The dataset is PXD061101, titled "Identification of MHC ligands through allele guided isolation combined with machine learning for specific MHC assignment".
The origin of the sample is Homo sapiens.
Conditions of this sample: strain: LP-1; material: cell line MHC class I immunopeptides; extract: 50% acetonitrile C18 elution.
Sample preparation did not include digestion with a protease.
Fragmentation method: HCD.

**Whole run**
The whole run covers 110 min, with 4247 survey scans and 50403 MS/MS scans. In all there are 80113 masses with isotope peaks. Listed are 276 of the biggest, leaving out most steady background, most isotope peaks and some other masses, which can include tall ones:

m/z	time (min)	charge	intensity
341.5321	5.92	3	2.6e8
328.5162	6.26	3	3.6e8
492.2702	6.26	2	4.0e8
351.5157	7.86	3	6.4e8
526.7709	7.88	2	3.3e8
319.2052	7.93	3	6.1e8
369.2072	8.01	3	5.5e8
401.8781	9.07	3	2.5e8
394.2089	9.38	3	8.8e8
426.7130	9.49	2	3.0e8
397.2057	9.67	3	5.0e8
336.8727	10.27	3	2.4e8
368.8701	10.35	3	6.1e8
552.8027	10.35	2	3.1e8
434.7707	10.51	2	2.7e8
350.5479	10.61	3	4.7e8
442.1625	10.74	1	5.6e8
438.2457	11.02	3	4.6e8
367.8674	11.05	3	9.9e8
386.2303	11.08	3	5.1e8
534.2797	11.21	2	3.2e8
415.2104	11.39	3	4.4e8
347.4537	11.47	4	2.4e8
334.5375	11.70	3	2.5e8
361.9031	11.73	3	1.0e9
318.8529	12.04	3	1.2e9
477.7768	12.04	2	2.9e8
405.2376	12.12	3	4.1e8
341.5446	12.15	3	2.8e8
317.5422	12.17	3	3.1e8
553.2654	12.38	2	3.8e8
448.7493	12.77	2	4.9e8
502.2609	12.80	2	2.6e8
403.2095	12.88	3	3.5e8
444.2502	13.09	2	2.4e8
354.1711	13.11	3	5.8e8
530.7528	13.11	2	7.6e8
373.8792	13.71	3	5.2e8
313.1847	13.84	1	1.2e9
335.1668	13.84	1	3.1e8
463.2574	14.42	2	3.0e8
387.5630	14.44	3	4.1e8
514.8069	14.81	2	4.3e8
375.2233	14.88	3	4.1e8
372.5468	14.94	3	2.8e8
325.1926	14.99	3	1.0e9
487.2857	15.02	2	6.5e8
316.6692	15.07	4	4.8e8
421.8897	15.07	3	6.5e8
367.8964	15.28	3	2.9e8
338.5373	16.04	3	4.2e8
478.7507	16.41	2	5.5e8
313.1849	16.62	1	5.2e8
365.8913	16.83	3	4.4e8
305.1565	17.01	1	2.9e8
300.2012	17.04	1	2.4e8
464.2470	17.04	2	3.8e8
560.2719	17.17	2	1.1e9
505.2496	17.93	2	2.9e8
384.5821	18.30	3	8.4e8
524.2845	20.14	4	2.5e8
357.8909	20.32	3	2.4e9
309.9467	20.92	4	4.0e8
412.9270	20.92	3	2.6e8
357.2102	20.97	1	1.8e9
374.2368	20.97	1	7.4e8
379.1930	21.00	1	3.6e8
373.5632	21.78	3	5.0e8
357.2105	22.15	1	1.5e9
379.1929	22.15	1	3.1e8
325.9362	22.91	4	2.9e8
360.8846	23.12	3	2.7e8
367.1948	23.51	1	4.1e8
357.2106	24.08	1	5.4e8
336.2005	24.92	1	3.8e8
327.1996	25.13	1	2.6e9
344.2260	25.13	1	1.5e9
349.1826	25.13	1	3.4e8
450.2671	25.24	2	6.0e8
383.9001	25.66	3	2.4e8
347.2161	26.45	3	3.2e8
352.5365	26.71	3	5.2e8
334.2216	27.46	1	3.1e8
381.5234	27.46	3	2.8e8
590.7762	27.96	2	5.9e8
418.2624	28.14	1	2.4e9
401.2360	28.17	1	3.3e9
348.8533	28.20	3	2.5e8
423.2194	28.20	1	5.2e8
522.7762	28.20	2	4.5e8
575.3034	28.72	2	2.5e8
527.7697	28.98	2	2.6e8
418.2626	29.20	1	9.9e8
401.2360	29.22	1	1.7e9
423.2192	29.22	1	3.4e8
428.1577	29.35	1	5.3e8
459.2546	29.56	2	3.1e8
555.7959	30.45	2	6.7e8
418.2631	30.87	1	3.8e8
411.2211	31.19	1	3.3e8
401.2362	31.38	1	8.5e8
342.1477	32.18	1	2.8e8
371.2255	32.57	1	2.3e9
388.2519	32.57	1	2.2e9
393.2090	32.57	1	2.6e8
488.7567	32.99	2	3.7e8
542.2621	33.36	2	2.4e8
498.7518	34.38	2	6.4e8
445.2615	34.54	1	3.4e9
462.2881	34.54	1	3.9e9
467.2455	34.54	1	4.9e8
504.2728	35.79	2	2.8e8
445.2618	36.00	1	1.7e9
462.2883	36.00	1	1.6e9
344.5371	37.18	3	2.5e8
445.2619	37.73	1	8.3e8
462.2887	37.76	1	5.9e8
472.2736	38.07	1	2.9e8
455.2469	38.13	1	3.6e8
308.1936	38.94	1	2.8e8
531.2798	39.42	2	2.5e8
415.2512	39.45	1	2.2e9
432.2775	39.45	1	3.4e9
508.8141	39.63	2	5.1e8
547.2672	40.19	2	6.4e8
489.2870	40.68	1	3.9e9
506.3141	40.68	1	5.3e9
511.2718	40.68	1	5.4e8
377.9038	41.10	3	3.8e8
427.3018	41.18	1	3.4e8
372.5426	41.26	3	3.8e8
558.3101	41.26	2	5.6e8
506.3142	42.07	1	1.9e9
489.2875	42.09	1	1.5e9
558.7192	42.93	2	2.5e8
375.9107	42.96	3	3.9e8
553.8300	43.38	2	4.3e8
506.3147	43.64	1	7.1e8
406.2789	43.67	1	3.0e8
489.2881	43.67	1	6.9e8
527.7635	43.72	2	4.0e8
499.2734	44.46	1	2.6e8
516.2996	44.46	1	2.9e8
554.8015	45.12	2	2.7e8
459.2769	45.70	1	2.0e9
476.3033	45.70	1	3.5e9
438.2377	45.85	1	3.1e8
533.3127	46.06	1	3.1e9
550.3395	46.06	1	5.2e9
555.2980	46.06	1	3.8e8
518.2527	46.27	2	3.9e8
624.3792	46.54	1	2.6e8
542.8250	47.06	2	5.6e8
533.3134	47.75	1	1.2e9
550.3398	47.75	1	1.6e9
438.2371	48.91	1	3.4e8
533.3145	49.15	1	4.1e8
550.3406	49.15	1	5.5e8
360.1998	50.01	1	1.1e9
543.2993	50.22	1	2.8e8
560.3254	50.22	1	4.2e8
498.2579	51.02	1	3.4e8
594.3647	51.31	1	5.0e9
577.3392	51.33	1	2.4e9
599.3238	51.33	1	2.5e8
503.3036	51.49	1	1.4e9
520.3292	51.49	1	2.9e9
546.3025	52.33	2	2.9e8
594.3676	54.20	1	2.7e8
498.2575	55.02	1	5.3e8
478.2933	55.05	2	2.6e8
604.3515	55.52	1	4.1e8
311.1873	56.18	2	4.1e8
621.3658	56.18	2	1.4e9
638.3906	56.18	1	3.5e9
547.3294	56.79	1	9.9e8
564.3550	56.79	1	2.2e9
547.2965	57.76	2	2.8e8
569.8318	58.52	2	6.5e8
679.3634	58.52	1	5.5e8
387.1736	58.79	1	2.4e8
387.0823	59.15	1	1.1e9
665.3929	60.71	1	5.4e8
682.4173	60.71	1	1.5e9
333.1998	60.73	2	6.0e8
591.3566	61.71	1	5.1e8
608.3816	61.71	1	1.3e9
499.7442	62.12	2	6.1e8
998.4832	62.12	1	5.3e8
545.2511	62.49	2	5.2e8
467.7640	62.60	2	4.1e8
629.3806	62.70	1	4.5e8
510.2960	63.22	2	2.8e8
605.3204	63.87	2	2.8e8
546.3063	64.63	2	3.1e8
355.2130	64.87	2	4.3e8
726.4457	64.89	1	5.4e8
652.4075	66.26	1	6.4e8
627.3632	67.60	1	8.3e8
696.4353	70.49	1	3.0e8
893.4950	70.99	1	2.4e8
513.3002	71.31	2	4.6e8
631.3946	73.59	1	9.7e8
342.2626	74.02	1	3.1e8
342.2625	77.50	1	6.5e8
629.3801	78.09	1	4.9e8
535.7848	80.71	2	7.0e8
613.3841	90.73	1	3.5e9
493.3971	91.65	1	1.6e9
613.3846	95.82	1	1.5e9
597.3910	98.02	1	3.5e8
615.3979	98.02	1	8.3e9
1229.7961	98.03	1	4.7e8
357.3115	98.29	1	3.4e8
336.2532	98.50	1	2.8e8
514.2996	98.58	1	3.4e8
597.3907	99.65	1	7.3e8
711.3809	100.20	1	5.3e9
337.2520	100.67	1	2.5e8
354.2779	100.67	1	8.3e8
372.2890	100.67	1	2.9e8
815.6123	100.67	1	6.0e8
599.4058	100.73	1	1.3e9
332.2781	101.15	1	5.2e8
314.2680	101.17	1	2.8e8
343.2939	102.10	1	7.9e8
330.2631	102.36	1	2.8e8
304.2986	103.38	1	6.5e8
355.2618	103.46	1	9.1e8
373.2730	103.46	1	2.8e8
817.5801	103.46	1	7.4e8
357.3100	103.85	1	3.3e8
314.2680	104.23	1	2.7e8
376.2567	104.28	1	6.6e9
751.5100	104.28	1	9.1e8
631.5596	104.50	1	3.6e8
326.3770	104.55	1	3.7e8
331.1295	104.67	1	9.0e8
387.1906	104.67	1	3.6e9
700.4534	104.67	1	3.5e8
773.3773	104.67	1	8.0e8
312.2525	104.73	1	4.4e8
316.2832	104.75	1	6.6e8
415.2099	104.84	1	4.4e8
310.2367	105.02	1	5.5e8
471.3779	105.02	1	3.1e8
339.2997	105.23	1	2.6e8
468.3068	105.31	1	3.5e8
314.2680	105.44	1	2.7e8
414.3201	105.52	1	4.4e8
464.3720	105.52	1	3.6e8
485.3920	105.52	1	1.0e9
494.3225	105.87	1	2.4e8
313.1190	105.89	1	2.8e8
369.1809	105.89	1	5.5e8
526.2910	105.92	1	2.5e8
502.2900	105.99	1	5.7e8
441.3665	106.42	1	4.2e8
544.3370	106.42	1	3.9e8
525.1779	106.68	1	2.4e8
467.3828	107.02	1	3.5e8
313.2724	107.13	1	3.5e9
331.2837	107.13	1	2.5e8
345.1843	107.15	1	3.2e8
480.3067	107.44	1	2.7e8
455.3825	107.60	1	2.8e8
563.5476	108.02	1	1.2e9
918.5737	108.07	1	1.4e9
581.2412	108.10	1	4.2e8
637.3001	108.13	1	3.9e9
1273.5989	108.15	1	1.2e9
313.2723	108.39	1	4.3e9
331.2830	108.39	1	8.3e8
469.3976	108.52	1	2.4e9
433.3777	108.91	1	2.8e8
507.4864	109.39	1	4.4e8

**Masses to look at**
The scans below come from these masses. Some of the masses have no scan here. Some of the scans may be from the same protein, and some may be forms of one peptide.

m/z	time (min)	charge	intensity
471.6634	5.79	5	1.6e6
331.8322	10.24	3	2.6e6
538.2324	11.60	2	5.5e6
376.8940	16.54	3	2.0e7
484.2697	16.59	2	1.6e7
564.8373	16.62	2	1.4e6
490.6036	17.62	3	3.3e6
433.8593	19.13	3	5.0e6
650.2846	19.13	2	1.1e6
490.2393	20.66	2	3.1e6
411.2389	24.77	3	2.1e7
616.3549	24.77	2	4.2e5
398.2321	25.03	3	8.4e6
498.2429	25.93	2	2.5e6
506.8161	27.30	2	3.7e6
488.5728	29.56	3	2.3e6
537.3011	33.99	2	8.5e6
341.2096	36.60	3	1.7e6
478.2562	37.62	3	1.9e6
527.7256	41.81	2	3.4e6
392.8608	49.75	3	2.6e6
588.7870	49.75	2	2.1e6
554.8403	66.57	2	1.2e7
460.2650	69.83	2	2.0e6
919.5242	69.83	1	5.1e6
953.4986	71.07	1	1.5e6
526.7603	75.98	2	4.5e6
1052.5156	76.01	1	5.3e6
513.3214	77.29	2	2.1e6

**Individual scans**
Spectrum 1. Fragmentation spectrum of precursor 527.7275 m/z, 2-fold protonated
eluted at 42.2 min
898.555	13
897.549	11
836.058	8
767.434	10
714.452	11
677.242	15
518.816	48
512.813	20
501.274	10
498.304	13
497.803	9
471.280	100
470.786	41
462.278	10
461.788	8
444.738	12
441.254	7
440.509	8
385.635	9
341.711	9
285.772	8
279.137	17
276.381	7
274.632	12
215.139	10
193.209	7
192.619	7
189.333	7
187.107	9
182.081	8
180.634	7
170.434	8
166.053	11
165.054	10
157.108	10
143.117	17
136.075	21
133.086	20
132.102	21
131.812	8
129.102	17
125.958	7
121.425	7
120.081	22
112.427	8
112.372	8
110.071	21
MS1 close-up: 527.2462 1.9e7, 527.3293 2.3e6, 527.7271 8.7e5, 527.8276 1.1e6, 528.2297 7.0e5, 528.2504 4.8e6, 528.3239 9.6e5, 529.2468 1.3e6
Interpreted peaks: none
Leading candidate: none found

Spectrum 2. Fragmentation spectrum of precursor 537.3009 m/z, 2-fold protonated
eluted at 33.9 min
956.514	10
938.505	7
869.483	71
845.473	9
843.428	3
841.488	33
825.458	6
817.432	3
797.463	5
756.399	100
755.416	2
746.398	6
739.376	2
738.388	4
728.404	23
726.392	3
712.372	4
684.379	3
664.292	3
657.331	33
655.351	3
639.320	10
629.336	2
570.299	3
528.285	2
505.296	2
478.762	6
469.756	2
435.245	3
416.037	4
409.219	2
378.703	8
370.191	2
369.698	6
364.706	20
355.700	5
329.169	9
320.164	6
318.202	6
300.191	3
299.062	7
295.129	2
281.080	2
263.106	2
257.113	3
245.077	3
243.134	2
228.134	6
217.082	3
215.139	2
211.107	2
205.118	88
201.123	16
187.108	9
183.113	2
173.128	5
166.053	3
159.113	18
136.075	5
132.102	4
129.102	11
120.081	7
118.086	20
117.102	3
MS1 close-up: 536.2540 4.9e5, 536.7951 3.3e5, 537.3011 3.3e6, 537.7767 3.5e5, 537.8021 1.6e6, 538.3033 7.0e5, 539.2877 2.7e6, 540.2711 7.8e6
Interpreted peaks:
y1: 118.086
y2: 205.118
y3: 318.202
b5: 570.299
b6: 657.331
b6(2+): 329.169
b7: 756.399
b7(2+): 378.703
b8: 869.483
b8(2+): 435.245
b9: 956.514
b9(2+): 478.762
y2-H2O: 187.108
y3-H2O: 300.191
b6-H2O: 639.320
b6-H2O(2+): 320.164
b7-H2O: 738.388
b7-NH3: 739.376
b7-H2O(2+): 369.698
b7-NH3(2+): 370.191
b9-H2O: 938.505
b9-H2O(2+): 469.756
a6: 629.336
a7: 728.404
a8: 841.488
IS-CO internal: 173.128
IS-H2O internal: 183.113
IS internal: 201.123
PRTNSV internal: 655.351
Leading candidate: TPRTNSVISV [good, 95%]
From: Rho GTPase-activating protein 7 (DLC1, Q96QB1)

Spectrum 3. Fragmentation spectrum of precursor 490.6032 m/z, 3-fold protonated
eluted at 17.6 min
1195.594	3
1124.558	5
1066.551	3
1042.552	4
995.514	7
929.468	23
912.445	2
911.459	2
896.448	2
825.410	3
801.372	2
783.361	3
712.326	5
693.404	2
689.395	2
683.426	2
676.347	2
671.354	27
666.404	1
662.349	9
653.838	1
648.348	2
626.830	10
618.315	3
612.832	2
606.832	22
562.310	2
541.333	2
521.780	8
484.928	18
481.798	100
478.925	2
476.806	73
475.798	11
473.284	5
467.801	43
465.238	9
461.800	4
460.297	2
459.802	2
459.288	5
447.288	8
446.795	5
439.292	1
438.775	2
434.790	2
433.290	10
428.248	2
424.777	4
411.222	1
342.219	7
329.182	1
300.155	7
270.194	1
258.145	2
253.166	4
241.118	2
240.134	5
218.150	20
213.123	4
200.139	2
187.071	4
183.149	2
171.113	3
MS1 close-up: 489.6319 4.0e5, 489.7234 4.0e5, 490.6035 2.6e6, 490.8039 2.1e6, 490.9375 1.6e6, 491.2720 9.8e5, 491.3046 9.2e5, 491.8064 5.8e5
Interpreted peaks:
y2: 218.150
y8: 929.468
y8(2+): 465.238
y9: 1042.552
y9(2+): 521.780
y11(2+): 606.832
y12(2+): 671.354
b2: 258.145
b4: 428.248
b5: 541.333
b10(2+): 562.310
b11(2+): 626.830
b12(2+): 662.349
y2-H2O: 200.139
y3-H2O: 329.182
y8-H2O: 911.459
y8-NH3: 912.445
b2-H2O: 240.134
b2-NH3: 241.118
b4-NH3: 411.222
b11-NH3(2+): 618.315
b12-NH3(2+): 653.838
precursor-NH3(3+): 484.928
EGI internal: 300.155
PERAEE internal: 712.326
Leading candidate: KEGILPERAEEAK [firm, 99%]
From: Alpha-endosulfine (ENSA, O43768)

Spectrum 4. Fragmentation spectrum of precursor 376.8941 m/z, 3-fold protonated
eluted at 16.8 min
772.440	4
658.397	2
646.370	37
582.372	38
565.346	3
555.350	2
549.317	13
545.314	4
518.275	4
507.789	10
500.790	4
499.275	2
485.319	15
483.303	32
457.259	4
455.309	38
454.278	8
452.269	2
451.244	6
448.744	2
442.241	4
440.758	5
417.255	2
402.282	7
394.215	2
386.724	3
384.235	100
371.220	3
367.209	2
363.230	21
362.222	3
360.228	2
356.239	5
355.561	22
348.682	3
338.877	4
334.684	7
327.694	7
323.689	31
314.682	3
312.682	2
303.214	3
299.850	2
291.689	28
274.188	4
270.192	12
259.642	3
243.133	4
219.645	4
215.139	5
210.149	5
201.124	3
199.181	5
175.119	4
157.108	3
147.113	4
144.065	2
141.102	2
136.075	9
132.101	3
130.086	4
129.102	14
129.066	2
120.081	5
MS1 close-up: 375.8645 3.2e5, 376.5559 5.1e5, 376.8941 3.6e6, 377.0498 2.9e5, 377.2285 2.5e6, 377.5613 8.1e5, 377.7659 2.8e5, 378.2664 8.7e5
Interpreted peaks:
y1: 147.113
y2: 303.214
y3: 402.282
y4: 549.317
y5: 646.370
y5(2+): 323.689
b2: 270.192
b3: 384.235
b4: 483.303
y1-H2O: 129.102
y1-NH3: 130.086
y4-CH4SO: 485.319
y5-CH4SO: 582.372
y5-CH4SO(2+): 291.689
b3-NH3: 367.209
a3: 356.239
a4: 455.309
precursor-CH4SO(3+): 355.561
precursor-NH3(3+): 371.220
Leading candidate: RINVPM[Oxidation]VRK [firm, 99%]
From: Rho GTPase-activating protein 7 (DLC1, Q96QB1)
Looks chimeric with: ILENIQRNK (3+), giving y3 417.255, y4 545.314, y5 658.397, y6 772.440

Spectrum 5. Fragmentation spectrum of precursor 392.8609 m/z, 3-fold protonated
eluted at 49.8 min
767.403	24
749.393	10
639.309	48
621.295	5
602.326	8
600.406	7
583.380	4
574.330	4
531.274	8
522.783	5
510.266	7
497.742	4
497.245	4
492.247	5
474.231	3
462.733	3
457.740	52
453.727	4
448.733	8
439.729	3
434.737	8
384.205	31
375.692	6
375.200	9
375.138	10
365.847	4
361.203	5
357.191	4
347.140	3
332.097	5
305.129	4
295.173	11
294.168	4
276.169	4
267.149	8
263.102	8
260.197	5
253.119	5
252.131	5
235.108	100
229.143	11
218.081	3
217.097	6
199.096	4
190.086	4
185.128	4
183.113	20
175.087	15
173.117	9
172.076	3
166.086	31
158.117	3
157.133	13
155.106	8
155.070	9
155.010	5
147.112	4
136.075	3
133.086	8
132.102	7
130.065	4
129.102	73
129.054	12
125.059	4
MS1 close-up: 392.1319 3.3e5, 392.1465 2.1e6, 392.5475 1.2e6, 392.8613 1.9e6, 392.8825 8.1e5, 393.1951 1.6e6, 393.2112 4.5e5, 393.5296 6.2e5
Interpreted peaks:
y1: 166.086
y2: 253.119
y4: 510.266
y5: 639.309
y6: 767.403
y6(2+): 384.205
y7(2+): 457.740
y8(2+): 531.274
b2: 263.102
b7(2+): 462.733
y5-H2O: 621.295
y6-H2O: 749.393
y6-H2O(2+): 375.200
y6-NH3(2+): 375.692
y7-H2O(2+): 448.733
b7-H2O(2+): 453.727
b8-H2O(2+): 497.245
a2: 235.108
FK internal: 276.169
ERTS internal: 474.231
b8-H2O(2+) iso1: 497.742
Leading candidate: DFFKERTSF [firm, 99%]
From: Phospholipid phosphatase 1 (PLPP1, O14494)

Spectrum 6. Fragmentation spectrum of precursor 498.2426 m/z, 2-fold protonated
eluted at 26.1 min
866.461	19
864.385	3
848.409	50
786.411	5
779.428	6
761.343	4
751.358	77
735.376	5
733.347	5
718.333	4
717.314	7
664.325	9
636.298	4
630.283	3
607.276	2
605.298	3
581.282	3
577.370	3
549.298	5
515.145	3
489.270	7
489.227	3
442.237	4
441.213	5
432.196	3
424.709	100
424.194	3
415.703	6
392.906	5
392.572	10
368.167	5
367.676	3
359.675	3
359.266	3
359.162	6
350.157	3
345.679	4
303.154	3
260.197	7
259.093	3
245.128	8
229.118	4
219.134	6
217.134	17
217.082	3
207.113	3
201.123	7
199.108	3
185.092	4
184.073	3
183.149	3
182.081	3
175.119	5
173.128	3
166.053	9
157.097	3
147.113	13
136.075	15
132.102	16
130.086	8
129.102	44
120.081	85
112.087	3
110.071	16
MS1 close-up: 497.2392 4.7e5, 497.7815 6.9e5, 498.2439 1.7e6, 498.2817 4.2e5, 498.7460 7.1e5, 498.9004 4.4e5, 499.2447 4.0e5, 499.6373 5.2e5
Interpreted peaks:
y1: 132.102
y2: 219.134
y5: 549.298
y6: 664.325
y7: 751.358
y8: 848.409
y8(2+): 424.709
b2: 245.128
b8: 864.385
y2-H2O: 201.123
y7-H2O: 733.347
y8-H2O(2+): 415.703
a2: 217.134
PS-CO internal: 157.097
PS internal: 185.092
PSDRSS internal: 630.283
imm R-NH3: 112.087
imm F: 120.081
Leading candidate: FPSDRSSSL [good, 95%]
From: GRB2-associated-binding protein 1 (GAB1, Q13480)

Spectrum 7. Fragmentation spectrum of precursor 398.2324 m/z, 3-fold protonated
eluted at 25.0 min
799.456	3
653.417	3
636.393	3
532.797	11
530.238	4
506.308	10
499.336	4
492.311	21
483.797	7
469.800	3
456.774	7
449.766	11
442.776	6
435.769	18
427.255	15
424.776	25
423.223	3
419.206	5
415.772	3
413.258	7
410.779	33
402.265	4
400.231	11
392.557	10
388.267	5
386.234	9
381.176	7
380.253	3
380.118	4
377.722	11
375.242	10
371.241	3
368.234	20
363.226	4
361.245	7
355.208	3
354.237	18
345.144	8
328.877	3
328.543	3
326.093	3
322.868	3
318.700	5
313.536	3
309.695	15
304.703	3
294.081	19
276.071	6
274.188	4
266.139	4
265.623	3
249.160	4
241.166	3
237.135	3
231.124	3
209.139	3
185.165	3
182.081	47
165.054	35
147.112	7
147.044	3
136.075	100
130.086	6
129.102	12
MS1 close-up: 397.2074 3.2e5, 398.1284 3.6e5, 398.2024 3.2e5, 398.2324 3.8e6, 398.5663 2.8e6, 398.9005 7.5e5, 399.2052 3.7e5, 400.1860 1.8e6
Interpreted peaks:
y1: 182.081
y2: 345.144
b3: 371.241
b4: 499.336
b5: 636.393
b5(2+): 318.700
b6(2+): 368.234
b7(2+): 424.776
b8(2+): 506.308
b4-H2O(2+): 241.166
b5-H2O(2+): 309.695
b7-H2O(2+): 415.772
precursor-NH3(3+): 392.557
imm Y: 136.075
Leading candidate: RTLKHVLYY [firm, 99%]
From: Propionyl-CoA carboxylase alpha chain, mitochondrial (PCCA, P05165)

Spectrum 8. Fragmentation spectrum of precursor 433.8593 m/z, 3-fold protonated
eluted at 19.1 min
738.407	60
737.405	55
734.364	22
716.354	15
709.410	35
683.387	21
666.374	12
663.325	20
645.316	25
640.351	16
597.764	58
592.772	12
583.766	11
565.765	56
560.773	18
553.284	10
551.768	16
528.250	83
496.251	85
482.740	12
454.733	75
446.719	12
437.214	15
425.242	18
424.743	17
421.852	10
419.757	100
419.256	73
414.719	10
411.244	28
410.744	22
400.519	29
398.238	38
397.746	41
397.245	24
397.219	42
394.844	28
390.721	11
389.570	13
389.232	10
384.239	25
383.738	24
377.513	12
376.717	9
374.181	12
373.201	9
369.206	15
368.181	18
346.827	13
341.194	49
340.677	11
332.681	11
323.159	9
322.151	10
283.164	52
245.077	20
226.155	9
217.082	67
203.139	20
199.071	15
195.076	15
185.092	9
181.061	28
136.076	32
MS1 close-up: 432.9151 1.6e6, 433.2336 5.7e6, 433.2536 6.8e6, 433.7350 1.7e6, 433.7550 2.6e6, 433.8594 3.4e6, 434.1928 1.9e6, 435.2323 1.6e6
Interpreted peaks:
y4(2+): 283.164
y5(2+): 340.677
y6(2+): 397.219
y7(2+): 454.733
y8(2+): 528.250
y9(2+): 592.772
b2: 245.077
y5-NH3: 663.325
y8-CH4SO(2+): 496.251
y9-CH4SO(2+): 560.773
y9-H2O(2+): 583.766
a2: 217.082
imm Y: 136.076
Leading candidate: DEM[Oxidation]DLDRRAY [firm, 99%]
From: Adenine DNA glycosylase (MUTYH, Q9UIF7)

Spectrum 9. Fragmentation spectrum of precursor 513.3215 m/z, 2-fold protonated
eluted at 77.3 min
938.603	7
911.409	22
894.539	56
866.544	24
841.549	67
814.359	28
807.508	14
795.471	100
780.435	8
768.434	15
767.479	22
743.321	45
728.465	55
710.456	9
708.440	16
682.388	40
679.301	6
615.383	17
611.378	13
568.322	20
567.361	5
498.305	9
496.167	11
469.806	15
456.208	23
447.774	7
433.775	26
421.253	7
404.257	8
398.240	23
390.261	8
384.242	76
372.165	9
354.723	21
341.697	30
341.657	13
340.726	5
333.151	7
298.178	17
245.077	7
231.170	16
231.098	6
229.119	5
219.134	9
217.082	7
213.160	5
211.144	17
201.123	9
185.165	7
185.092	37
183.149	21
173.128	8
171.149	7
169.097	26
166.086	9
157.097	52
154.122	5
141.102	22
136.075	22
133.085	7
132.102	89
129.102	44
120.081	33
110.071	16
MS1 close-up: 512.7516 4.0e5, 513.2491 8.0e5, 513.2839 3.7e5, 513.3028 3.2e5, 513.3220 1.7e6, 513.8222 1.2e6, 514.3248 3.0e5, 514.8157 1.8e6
Interpreted peaks:
y1: 132.102
y2: 231.170
y5: 615.383
y6: 728.465
y7: 841.549
y8: 938.603
y8(2+): 469.806
b2: 185.092
b3: 298.178
b5: 567.361
b6: 682.388
b6(2+): 341.697
b7: 795.471
b7(2+): 398.240
b8: 894.539
b8(2+): 447.774
y2-H2O: 213.160
y6-H2O: 710.456
a2: 157.097
a7: 767.479
a8: 866.544
PI-CO internal: 183.149
DL-CO internal: 201.123
PI internal: 211.144
DL internal: 229.119
ILRD internal: 498.305
PILRDL internal: 708.440
Leading candidate: SPILRDLVL [firm, 99%]
From: Plexin-A1 (PLXNA1, Q9UIW2)

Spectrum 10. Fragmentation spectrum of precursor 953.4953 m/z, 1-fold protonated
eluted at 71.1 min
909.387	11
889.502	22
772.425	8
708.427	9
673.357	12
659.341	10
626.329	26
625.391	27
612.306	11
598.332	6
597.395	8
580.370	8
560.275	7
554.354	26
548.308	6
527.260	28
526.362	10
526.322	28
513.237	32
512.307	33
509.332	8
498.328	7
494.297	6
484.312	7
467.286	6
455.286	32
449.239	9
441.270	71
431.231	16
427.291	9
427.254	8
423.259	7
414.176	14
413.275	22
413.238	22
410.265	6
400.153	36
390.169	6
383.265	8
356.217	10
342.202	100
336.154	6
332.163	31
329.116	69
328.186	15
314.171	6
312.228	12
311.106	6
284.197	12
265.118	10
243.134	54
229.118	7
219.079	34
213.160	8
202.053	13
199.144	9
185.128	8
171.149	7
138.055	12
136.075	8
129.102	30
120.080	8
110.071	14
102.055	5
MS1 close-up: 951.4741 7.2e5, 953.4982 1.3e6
Interpreted peaks:
y2: 329.116
y3: 400.153
y4: 513.237
y5: 612.306
b2: 243.134
b3: 342.202
b4: 441.270
b5: 554.354
b6: 625.391
b7: 772.425
y2-CH4SO: 265.118
y2-H2O: 311.106
y3-CH4SO: 336.154
y4-CH4SO: 449.239
y5-CH4SO: 548.308
b4-H2O: 423.259
b7-CH4SO: 708.427
a4: 413.275
a5: 526.362
a6: 597.395
precursor-CH4SO: 889.502
VV-CO internal: 171.149
LA internal: 185.128
VV internal: 199.144
VL internal: 213.160
AM[Oxidation] internal: 219.079
EV internal: 229.118
VLA internal: 284.197
VVL internal: 312.228
EVV internal: 328.186
LAM[Oxidation] internal: 332.163
VVLA internal: 383.265
VLAM[Oxidation] internal: 431.231
imm E: 102.055
imm Y: 136.075
Leading candidate: LEVVLAM[Oxidation]Y [good, 90%]
From: DNA replication licensing factor MCM2 (MCM2, P49736)

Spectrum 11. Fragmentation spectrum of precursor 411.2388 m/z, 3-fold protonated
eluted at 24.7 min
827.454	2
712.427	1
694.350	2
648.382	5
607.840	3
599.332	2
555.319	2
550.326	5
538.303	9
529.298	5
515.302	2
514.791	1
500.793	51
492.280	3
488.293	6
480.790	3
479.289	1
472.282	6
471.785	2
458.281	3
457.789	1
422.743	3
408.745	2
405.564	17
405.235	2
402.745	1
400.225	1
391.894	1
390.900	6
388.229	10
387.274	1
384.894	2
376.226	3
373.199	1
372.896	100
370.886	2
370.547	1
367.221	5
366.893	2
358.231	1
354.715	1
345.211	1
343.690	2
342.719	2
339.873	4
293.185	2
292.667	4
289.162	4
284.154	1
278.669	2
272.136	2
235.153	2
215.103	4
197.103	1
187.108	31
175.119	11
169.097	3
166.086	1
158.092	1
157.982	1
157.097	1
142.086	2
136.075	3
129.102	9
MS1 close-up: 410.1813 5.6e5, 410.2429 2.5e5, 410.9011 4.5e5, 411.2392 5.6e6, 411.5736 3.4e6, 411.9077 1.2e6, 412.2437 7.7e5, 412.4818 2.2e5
Interpreted peaks:
y1: 175.119
y2: 289.162
y3: 388.229
y5: 648.382
y6(2+): 402.745
y7(2+): 480.790
y8(3+): 339.873
y9(3+): 372.896
b2: 215.103
b5(2+): 292.667
b7(2+): 422.743
b8(2+): 472.282
b9(2+): 529.298
y1-NH3: 158.092
y2-NH3: 272.136
y8-NH3(2+): 500.793
y9-NH3(2+): 550.326
b5-NH3(2+): 284.154
b7-NH3: 827.454
a2: 187.108
precursor-H2O(3+): 405.235
precursor-NH3(3+): 405.564
VG-CO internal: 129.102
VG internal: 157.097
Leading candidate: DVGRRFLVNR [firm, 99%]
From: 6-phosphofructo-2-kinase/fructose-2,6-bisphosphatase 3 (PFKFB3, Q16875)

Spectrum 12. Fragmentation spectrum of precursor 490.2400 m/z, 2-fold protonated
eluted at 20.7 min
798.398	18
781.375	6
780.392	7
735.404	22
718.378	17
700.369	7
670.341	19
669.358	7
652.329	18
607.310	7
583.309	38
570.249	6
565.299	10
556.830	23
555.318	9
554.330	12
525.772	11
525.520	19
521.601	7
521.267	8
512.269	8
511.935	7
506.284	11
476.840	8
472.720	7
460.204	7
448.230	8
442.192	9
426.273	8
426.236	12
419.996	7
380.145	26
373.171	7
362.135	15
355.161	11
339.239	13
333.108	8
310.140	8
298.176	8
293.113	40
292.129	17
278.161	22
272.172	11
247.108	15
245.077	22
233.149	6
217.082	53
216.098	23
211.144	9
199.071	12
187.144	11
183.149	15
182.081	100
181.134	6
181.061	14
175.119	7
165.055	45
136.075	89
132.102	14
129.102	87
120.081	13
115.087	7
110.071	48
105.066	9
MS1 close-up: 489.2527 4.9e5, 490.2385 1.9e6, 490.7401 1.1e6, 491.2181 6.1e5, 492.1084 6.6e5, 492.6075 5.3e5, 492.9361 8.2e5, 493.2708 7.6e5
Interpreted peaks:
y1: 182.081
y2: 310.140
y5: 607.310
y6: 735.404
b2: 245.077
b3: 373.171
b5: 583.309
b6: 670.341
b7: 798.398
y2-H2O: 292.129
y2-NH3: 293.113
y3-NH3: 380.145
y6-NH3: 718.378
b3-H2O: 355.161
b5-H2O: 565.299
b6-H2O: 652.329
b7-H2O: 780.392
b7-NH3: 781.375
a2: 217.082
a5: 555.318
PI-CO internal: 183.149
PI internal: 211.144
SQ internal: 216.098
PIS internal: 298.176
KPI internal: 339.239
PISQ internal: 426.236
KPIS internal: 426.273
imm Y: 136.075
Leading candidate: DEKPISQY [firm, 99%]
From: Antigen peptide transporter 2 (TAP2, Q03519)

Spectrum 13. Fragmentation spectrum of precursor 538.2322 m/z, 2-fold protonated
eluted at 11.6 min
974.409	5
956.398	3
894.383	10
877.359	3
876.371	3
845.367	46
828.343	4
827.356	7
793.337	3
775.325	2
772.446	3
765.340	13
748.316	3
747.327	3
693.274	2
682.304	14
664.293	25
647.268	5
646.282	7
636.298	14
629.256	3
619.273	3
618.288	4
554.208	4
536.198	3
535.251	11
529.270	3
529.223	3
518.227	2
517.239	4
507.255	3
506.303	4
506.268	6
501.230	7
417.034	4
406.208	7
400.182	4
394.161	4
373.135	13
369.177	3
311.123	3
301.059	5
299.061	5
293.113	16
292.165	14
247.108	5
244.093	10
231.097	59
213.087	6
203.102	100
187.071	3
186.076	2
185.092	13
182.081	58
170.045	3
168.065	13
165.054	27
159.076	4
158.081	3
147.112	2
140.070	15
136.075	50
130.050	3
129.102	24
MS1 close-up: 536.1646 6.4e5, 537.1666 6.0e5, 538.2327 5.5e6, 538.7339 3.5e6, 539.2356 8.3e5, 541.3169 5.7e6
Interpreted peaks:
y1: 182.081
y2: 311.123
y4: 554.208
y5: 682.304
y6: 845.367
y7: 974.409
b2: 231.097
b3: 394.161
b5: 636.298
b6: 765.340
b7: 894.383
y2-H2O: 293.113
y4-H2O: 536.198
y5-H2O: 664.293
y6-H2O: 827.356
y6-NH3: 828.343
y7-H2O: 956.398
b2-H2O: 213.087
b5-H2O: 618.288
b5-NH3: 619.273
b6-H2O: 747.327
b6-NH3: 748.316
b7-H2O: 876.371
b7-NH3: 877.359
a2: 203.102
precursor-H2O(2+): 529.223
NE internal: 244.093
YK internal: 292.165
NEE internal: 373.135
YKN internal: 406.208
KNEE internal: 501.230
EYKN internal: 535.251
imm Y: 136.075
Leading candidate: TEYKNEEY [firm, 99%]
From: YTH domain-containing protein 1 (YTHDC1, Q96MU7)

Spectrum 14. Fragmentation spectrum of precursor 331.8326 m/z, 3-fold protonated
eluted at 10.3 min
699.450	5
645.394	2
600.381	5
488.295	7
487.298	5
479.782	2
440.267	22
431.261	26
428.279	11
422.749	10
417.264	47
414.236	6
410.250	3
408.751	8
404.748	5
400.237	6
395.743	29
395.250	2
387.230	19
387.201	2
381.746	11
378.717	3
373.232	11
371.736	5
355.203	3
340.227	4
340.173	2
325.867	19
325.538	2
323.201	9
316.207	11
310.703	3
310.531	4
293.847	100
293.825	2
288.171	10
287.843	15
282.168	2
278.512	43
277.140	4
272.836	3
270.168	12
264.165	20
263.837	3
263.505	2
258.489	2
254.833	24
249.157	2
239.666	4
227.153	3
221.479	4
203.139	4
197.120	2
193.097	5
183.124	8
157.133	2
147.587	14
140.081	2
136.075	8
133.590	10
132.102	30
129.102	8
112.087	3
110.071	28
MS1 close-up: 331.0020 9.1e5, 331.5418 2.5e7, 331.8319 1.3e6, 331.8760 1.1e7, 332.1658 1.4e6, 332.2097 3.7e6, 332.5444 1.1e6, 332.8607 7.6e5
Interpreted peaks: none
Leading candidate: no peptide assigned

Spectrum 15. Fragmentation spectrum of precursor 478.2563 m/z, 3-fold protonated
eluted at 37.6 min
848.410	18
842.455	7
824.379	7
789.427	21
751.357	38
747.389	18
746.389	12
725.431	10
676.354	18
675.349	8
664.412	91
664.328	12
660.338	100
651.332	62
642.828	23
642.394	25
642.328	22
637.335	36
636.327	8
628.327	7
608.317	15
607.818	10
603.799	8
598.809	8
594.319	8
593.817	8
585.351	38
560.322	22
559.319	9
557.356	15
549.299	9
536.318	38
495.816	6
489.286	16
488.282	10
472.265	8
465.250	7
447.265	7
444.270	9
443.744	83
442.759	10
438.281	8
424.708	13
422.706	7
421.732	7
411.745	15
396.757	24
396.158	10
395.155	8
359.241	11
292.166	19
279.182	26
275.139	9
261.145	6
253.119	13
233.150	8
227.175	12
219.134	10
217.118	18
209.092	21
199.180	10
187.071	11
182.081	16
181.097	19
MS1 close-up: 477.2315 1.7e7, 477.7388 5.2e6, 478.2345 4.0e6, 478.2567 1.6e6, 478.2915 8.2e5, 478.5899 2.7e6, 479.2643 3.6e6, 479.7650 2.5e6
Relative to scan 6, this peptide measures about 437.28 Da heavier. The peaks in common include that scan's y2, y5, y6, y7, y8 and y8(2+).
Interpreted peaks:
y2: 219.134
y5: 549.299
y6: 664.328
y7: 751.357
y8: 848.410
y8(2+): 424.708
y12(2+): 660.338
b4: 438.281
b5: 585.351
b11(2+): 607.818
b12(2+): 651.332
b11-H2O(2+): 598.809
b12-H2O(2+): 642.328
a5: 557.356
PRAF internal: 472.265
b11(2+) iso1: 608.317
b12-H2O(2+) iso1: 642.828
Leading candidate: IPRAFPSDRSSSL [firm, 99%]
From: GRB2-associated-binding protein 1 (GAB1, Q13480)

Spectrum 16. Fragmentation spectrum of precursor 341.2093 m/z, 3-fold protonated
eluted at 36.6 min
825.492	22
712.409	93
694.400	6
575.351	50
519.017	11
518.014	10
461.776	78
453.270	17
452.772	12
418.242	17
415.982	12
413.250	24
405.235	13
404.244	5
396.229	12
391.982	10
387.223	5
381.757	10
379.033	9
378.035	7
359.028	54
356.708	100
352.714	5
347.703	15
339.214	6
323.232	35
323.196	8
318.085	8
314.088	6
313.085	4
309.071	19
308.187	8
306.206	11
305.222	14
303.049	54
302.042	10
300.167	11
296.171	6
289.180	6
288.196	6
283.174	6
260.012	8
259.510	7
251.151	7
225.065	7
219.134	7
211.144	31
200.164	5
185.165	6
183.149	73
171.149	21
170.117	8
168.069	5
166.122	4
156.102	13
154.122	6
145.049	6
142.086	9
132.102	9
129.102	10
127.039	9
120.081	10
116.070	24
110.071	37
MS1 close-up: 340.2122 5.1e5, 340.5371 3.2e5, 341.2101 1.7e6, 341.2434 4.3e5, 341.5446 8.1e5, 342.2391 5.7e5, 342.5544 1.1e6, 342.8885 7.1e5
Interpreted peaks:
y1: 132.102
y2: 219.134
y5: 575.351
y6: 712.409
y6(2+): 356.708
y7: 825.492
y7(2+): 413.250
y8(2+): 461.776
y8(3+): 308.187
y6-H2O: 694.400
y6-H2O(2+): 347.703
y7-H2O(2+): 404.244
y8-H2O(2+): 452.772
PL-CO internal: 183.149
PL internal: 211.144
LH internal: 251.151
imm H: 110.071
Leading candidate: VPLHSRISL [firm, 99%]
From: Pre-rRNA-processing protein TSR1 homolog (TSR1, Q2NL82)

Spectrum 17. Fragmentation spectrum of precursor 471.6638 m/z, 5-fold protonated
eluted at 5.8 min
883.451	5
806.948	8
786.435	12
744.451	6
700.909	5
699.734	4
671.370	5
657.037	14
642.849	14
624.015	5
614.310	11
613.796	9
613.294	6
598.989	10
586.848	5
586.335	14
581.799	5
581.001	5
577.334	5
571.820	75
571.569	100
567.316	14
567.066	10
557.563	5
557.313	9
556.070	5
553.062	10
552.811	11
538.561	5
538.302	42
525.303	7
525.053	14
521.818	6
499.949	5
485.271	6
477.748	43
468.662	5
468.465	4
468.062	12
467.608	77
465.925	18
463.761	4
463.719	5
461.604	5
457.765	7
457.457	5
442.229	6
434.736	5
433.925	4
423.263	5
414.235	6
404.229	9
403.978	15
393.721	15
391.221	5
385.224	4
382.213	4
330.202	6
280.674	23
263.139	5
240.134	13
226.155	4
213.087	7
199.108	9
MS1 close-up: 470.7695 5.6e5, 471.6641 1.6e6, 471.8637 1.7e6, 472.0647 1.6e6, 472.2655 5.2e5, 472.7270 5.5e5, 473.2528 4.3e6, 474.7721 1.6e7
Interpreted peaks:
y5(2+): 280.674
y7: 786.435
y7(2+): 393.721
y8(2+): 457.765
y9(2+): 521.818
y10(2+): 586.335
y11(3+): 433.925
y12(2+): 700.909
y12(3+): 467.608
y14(2+): 806.948
y14(3+): 538.302
y15(3+): 581.001
y16(3+): 624.015
y17(3+): 657.037
y18(3+): 699.734
y20(5+): 457.457
b5: 485.271
b6: 614.310
b9(2+): 477.748
b16(3+): 598.989
y6-H2O: 671.370
y10-H2O(2+): 577.334
precursor-H2O(5+): 468.062
PD internal: 213.087
KP internal: 226.155
GEKV internal: 414.235
KPDT internal: 442.229
Leading candidate: AGEKVEKPDTKEKKPEAKKVD [firm, 99%]
From: Large ribosomal subunit protein eL6 (RPL6, Q02878)

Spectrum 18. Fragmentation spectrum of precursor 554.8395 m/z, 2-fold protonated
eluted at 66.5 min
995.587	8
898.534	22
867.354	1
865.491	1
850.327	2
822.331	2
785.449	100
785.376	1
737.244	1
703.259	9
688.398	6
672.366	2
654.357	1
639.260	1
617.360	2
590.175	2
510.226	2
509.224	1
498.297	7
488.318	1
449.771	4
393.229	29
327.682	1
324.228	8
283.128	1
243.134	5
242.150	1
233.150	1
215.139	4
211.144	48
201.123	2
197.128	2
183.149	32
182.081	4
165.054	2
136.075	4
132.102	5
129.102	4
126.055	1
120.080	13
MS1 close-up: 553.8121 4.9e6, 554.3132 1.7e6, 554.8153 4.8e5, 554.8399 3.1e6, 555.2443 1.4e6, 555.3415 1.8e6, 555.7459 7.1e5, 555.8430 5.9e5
Interpreted peaks:
y1: 132.102
y2: 233.150
y4: 488.318
y5: 617.360
y6: 688.398
y7: 785.449
y7(2+): 393.229
y8: 898.534
y8(2+): 449.771
y9: 995.587
y9(2+): 498.297
b2: 211.144
b3: 324.228
y2-H2O: 215.139
a2: 183.149
VT internal: 201.123
PAERVT internal: 654.357
Leading candidate: LPLPAERVTL [firm, 99%]
From: Segment polarity protein dishevelled homolog DVL-3 (DVL3, Q92997)

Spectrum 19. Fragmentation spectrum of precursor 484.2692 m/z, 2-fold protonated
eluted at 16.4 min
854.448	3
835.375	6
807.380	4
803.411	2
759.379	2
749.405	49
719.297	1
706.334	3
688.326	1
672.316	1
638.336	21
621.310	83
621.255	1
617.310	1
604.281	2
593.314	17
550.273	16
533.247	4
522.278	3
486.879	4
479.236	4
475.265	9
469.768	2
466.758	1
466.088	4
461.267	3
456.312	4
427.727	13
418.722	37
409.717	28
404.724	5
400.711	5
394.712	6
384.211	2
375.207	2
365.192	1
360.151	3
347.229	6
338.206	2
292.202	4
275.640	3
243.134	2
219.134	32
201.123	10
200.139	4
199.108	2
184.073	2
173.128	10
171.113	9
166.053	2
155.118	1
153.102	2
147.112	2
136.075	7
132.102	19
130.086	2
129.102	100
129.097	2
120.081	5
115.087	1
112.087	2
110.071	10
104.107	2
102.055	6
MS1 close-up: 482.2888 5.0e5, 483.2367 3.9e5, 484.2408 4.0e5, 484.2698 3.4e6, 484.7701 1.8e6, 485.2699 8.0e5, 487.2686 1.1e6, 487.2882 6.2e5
Interpreted peaks:
y1: 132.102
y2: 219.134
y3: 347.229
b3: 365.192
b4: 479.236
b5: 550.273
b5(2+): 275.640
b6: 621.310
b7: 749.405
b7(2+): 375.207
b8(2+): 418.722
y2-H2O: 201.123
b5-NH3: 533.247
b6-NH3: 604.281
b8-H2O(2+): 409.717
a5: 522.278
a6: 593.314
precursor-H2O(2+): 475.265
AK internal: 200.139
imm R-NH3: 112.087
Leading candidate: [Gln->pyro-Glu]-QPRNAAKSL [firm, 99%]
From: Spermatogenesis-associated serine-rich protein 2 (SPATS2, Q86XZ4)

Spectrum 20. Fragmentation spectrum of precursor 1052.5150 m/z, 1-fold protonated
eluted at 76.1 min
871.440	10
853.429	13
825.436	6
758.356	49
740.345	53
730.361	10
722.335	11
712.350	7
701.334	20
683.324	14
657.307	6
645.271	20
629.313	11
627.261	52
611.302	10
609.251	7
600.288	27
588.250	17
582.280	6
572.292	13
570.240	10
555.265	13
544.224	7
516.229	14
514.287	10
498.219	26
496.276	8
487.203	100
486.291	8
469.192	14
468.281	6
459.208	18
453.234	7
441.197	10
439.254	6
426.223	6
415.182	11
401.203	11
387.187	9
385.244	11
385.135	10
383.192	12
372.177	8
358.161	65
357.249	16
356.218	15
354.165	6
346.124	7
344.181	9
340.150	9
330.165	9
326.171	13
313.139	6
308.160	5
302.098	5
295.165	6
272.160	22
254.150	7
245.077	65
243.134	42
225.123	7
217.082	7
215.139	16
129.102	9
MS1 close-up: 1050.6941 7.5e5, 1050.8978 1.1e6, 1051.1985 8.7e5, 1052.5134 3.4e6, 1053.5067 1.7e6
Interpreted peaks:
y2: 295.165
y4: 453.234
b2: 245.077
b3: 358.161
b4: 487.203
b5: 600.288
b6: 701.334
b7: 758.356
b8: 871.440
b4-H2O: 469.192
b5-H2O: 582.280
b6-H2O: 683.324
b7-H2O: 740.345
b8-H2O: 853.429
a2: 217.082
a3: 330.165
a4: 459.208
a5: 572.292
a7: 730.361
LT internal: 215.139
EI-H2O internal: 225.123
EI internal: 243.134
LTG-H2O internal: 254.150
LTG internal: 272.160
ELT-H2O internal: 326.171
ELT internal: 344.181
EIE-H2O internal: 354.165
IEL internal: 356.218
EIE internal: 372.177
LTGI internal: 385.244
ELTG internal: 401.203
Leading candidate: DEIELTGIY [firm, 99%]
From: DNA replication licensing factor MCM2 (MCM2, P49736)

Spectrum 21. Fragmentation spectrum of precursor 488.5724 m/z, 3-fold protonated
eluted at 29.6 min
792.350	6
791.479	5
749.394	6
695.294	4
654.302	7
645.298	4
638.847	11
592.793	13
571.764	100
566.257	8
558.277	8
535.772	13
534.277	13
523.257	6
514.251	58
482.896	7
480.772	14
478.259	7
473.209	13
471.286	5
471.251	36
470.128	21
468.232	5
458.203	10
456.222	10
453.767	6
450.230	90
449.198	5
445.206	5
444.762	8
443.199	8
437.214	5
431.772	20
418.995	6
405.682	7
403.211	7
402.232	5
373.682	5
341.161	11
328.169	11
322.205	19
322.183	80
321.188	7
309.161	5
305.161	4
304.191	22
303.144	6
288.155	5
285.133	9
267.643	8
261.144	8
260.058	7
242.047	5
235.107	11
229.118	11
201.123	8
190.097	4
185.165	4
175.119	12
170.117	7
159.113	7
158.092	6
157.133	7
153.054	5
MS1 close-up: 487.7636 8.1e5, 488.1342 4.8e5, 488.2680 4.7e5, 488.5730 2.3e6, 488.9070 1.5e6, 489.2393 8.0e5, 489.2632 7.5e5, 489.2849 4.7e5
Interpreted peaks:
y1: 175.119
y2: 322.183
y3: 437.214
y4: 566.257
y5: 695.294
y6: 792.350
y7(2+): 445.206
y8(2+): 523.257
y10(3+): 450.230
b4(2+): 288.155
b8(2+): 514.251
b9(2+): 571.764
b10(2+): 645.298
y1-NH3: 158.092
y2-NH3: 305.161
y9-NH3(2+): 592.793
b4-NH3: 558.277
b5-NH3(2+): 328.169
a2: 235.107
precursor-NH3(3+): 482.896
Leading candidate: DFRRPPEEDFR [firm, 99%]
From: RNA-binding protein 12B (RBM12B, Q8IXT5)

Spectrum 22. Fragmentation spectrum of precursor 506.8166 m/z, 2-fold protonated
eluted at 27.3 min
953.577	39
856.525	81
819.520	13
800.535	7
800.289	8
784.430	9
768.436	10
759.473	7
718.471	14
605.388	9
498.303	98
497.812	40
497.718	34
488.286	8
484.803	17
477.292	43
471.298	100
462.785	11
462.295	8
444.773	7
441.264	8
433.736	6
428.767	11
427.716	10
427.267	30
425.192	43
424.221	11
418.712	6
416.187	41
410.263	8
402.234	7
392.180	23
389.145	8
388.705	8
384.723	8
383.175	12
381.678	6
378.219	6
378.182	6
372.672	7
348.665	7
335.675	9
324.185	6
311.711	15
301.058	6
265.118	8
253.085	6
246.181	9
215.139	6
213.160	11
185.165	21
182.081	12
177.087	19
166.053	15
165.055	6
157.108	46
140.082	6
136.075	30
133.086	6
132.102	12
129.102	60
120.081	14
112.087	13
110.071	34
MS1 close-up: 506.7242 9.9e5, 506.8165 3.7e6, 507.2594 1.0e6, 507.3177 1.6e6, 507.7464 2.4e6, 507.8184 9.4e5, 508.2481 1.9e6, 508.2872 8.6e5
Interpreted peaks:
y2: 177.087
y7: 759.473
y8: 856.525
y8(2+): 428.767
b5(2+): 311.711
b8(2+): 462.295
b5-NH3: 605.388
b6-NH3: 718.471
b7-NH3: 819.520
b7-NH3(2+): 410.263
precursor-H2O(2+): 497.812
precursor-NH3(2+): 498.303
imm R-NH3: 112.087
Leading candidate: RPVLRLTSA [good, 95%]
From: Rho guanine nucleotide exchange factor 1 (ARHGEF1, Q92888)

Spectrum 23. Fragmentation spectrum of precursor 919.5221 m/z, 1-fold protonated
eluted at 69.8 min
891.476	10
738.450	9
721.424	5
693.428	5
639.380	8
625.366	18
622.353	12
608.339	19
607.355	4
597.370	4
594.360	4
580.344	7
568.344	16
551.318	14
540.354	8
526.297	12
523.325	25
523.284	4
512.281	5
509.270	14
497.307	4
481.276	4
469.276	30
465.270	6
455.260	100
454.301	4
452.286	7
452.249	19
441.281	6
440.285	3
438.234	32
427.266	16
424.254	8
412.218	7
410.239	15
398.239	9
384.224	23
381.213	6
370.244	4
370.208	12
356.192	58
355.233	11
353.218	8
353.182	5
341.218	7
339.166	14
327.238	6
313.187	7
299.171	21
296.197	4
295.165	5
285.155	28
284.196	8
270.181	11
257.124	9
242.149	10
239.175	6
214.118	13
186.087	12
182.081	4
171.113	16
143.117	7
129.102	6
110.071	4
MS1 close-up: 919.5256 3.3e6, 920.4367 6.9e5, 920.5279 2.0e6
Interpreted peaks:
y1: 182.081
y2: 295.165
y4: 465.270
b2: 171.113
b3: 270.181
b4: 384.224
b5: 455.260
b6: 568.344
b7: 625.366
b8: 738.450
b5-NH3: 438.234
b6-NH3: 551.318
b7-H2O: 607.355
b7-NH3: 608.339
b8-NH3: 721.424
a2: 143.117
a5: 427.266
a7: 597.370
AIG internal: 242.149
IGL internal: 284.196
VNA internal: 285.155
NAI internal: 299.171
VVN internal: 313.187
AIGL internal: 355.233
NAIG internal: 356.192
VNAI internal: 398.239
Leading candidate: AVVNAIGLY [firm, 99%]
From: Rho guanine nucleotide exchange factor 1 (ARHGEF1, Q92888)

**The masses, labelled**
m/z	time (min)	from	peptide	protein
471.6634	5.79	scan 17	AGEKVEKPDTKEKKPEAKKVD	RPL6
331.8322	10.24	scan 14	unassigned	-
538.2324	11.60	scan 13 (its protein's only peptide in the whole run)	TEYKNEEY	YTHDC1 (rests on one peptide)
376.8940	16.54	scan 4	RINVPM[Oxidation]VRK	DLC1
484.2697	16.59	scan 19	[Gln->pyro-Glu]-QPRNAAKSL	SPATS2
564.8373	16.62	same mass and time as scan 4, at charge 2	RINVPM[Oxidation]VRK	DLC1
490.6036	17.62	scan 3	KEGILPERAEEAK	ENSA
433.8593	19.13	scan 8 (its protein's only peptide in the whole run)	DEM[Oxidation]DLDRRAY	MUTYH (rests on one peptide)
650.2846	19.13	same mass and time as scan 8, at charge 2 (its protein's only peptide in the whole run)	DEM[Oxidation]DLDRRAY	MUTYH (rests on one peptide)
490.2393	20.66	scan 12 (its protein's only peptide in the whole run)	DEKPISQY	TAP2 (rests on one peptide)
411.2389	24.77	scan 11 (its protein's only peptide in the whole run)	DVGRRFLVNR	PFKFB3 (rests on one peptide)
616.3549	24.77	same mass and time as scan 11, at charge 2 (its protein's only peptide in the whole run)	DVGRRFLVNR	PFKFB3 (rests on one peptide)
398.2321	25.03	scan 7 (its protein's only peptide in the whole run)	RTLKHVLYY	PCCA (rests on one peptide)
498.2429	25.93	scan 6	FPSDRSSSL	GAB1
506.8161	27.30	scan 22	RPVLRLTSA	ARHGEF1
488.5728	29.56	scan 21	DFRRPPEEDFR	RBM12B
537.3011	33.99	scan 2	TPRTNSVISV	DLC1
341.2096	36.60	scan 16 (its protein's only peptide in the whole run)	VPLHSRISL	TSR1 (rests on one peptide)
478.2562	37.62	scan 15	IPRAFPSDRSSSL	GAB1
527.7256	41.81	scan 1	unassigned	-
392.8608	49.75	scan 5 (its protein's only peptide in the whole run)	DFFKERTSF	PLPP1 (rests on one peptide)
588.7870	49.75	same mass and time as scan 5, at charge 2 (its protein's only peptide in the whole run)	DFFKERTSF	PLPP1 (rests on one peptide)
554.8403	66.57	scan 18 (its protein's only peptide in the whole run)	LPLPAERVTL	DVL3 (rests on one peptide)
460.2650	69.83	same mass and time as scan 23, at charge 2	AVVNAIGLY	ARHGEF1
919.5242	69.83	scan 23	AVVNAIGLY	ARHGEF1
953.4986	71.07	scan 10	LEVVLAM[Oxidation]Y	MCM2
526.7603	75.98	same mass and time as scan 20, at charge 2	DEIELTGIY	MCM2
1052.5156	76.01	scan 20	DEIELTGIY	MCM2
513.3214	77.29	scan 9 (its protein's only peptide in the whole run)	SPILRDLVL	PLXNA1 (rests on one peptide)

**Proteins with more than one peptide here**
- Scans 2 and 4: 2 peptides of Rho GTPase-activating protein 7 (DLC1, Q96QB1). These scans cover residues 615-624 and 723-731 of its 1528 residues.
- Scans 6 and 15: 2 peptides of GRB2-associated-binding protein 1 (GAB1, Q13480). These scans cover residues 408-420 of its 694 residues.
- Scans 10 and 20: 2 peptides of DNA replication licensing factor MCM2 (MCM2, P49736). These scans cover residues 264-271 and 410-418 of its 904 residues.
- Scans 22 and 23: 2 peptides of Rho guanine nucleotide exchange factor 1 (ARHGEF1, Q92888). These scans cover residues 217-225 and 705-713 of its 912 residues.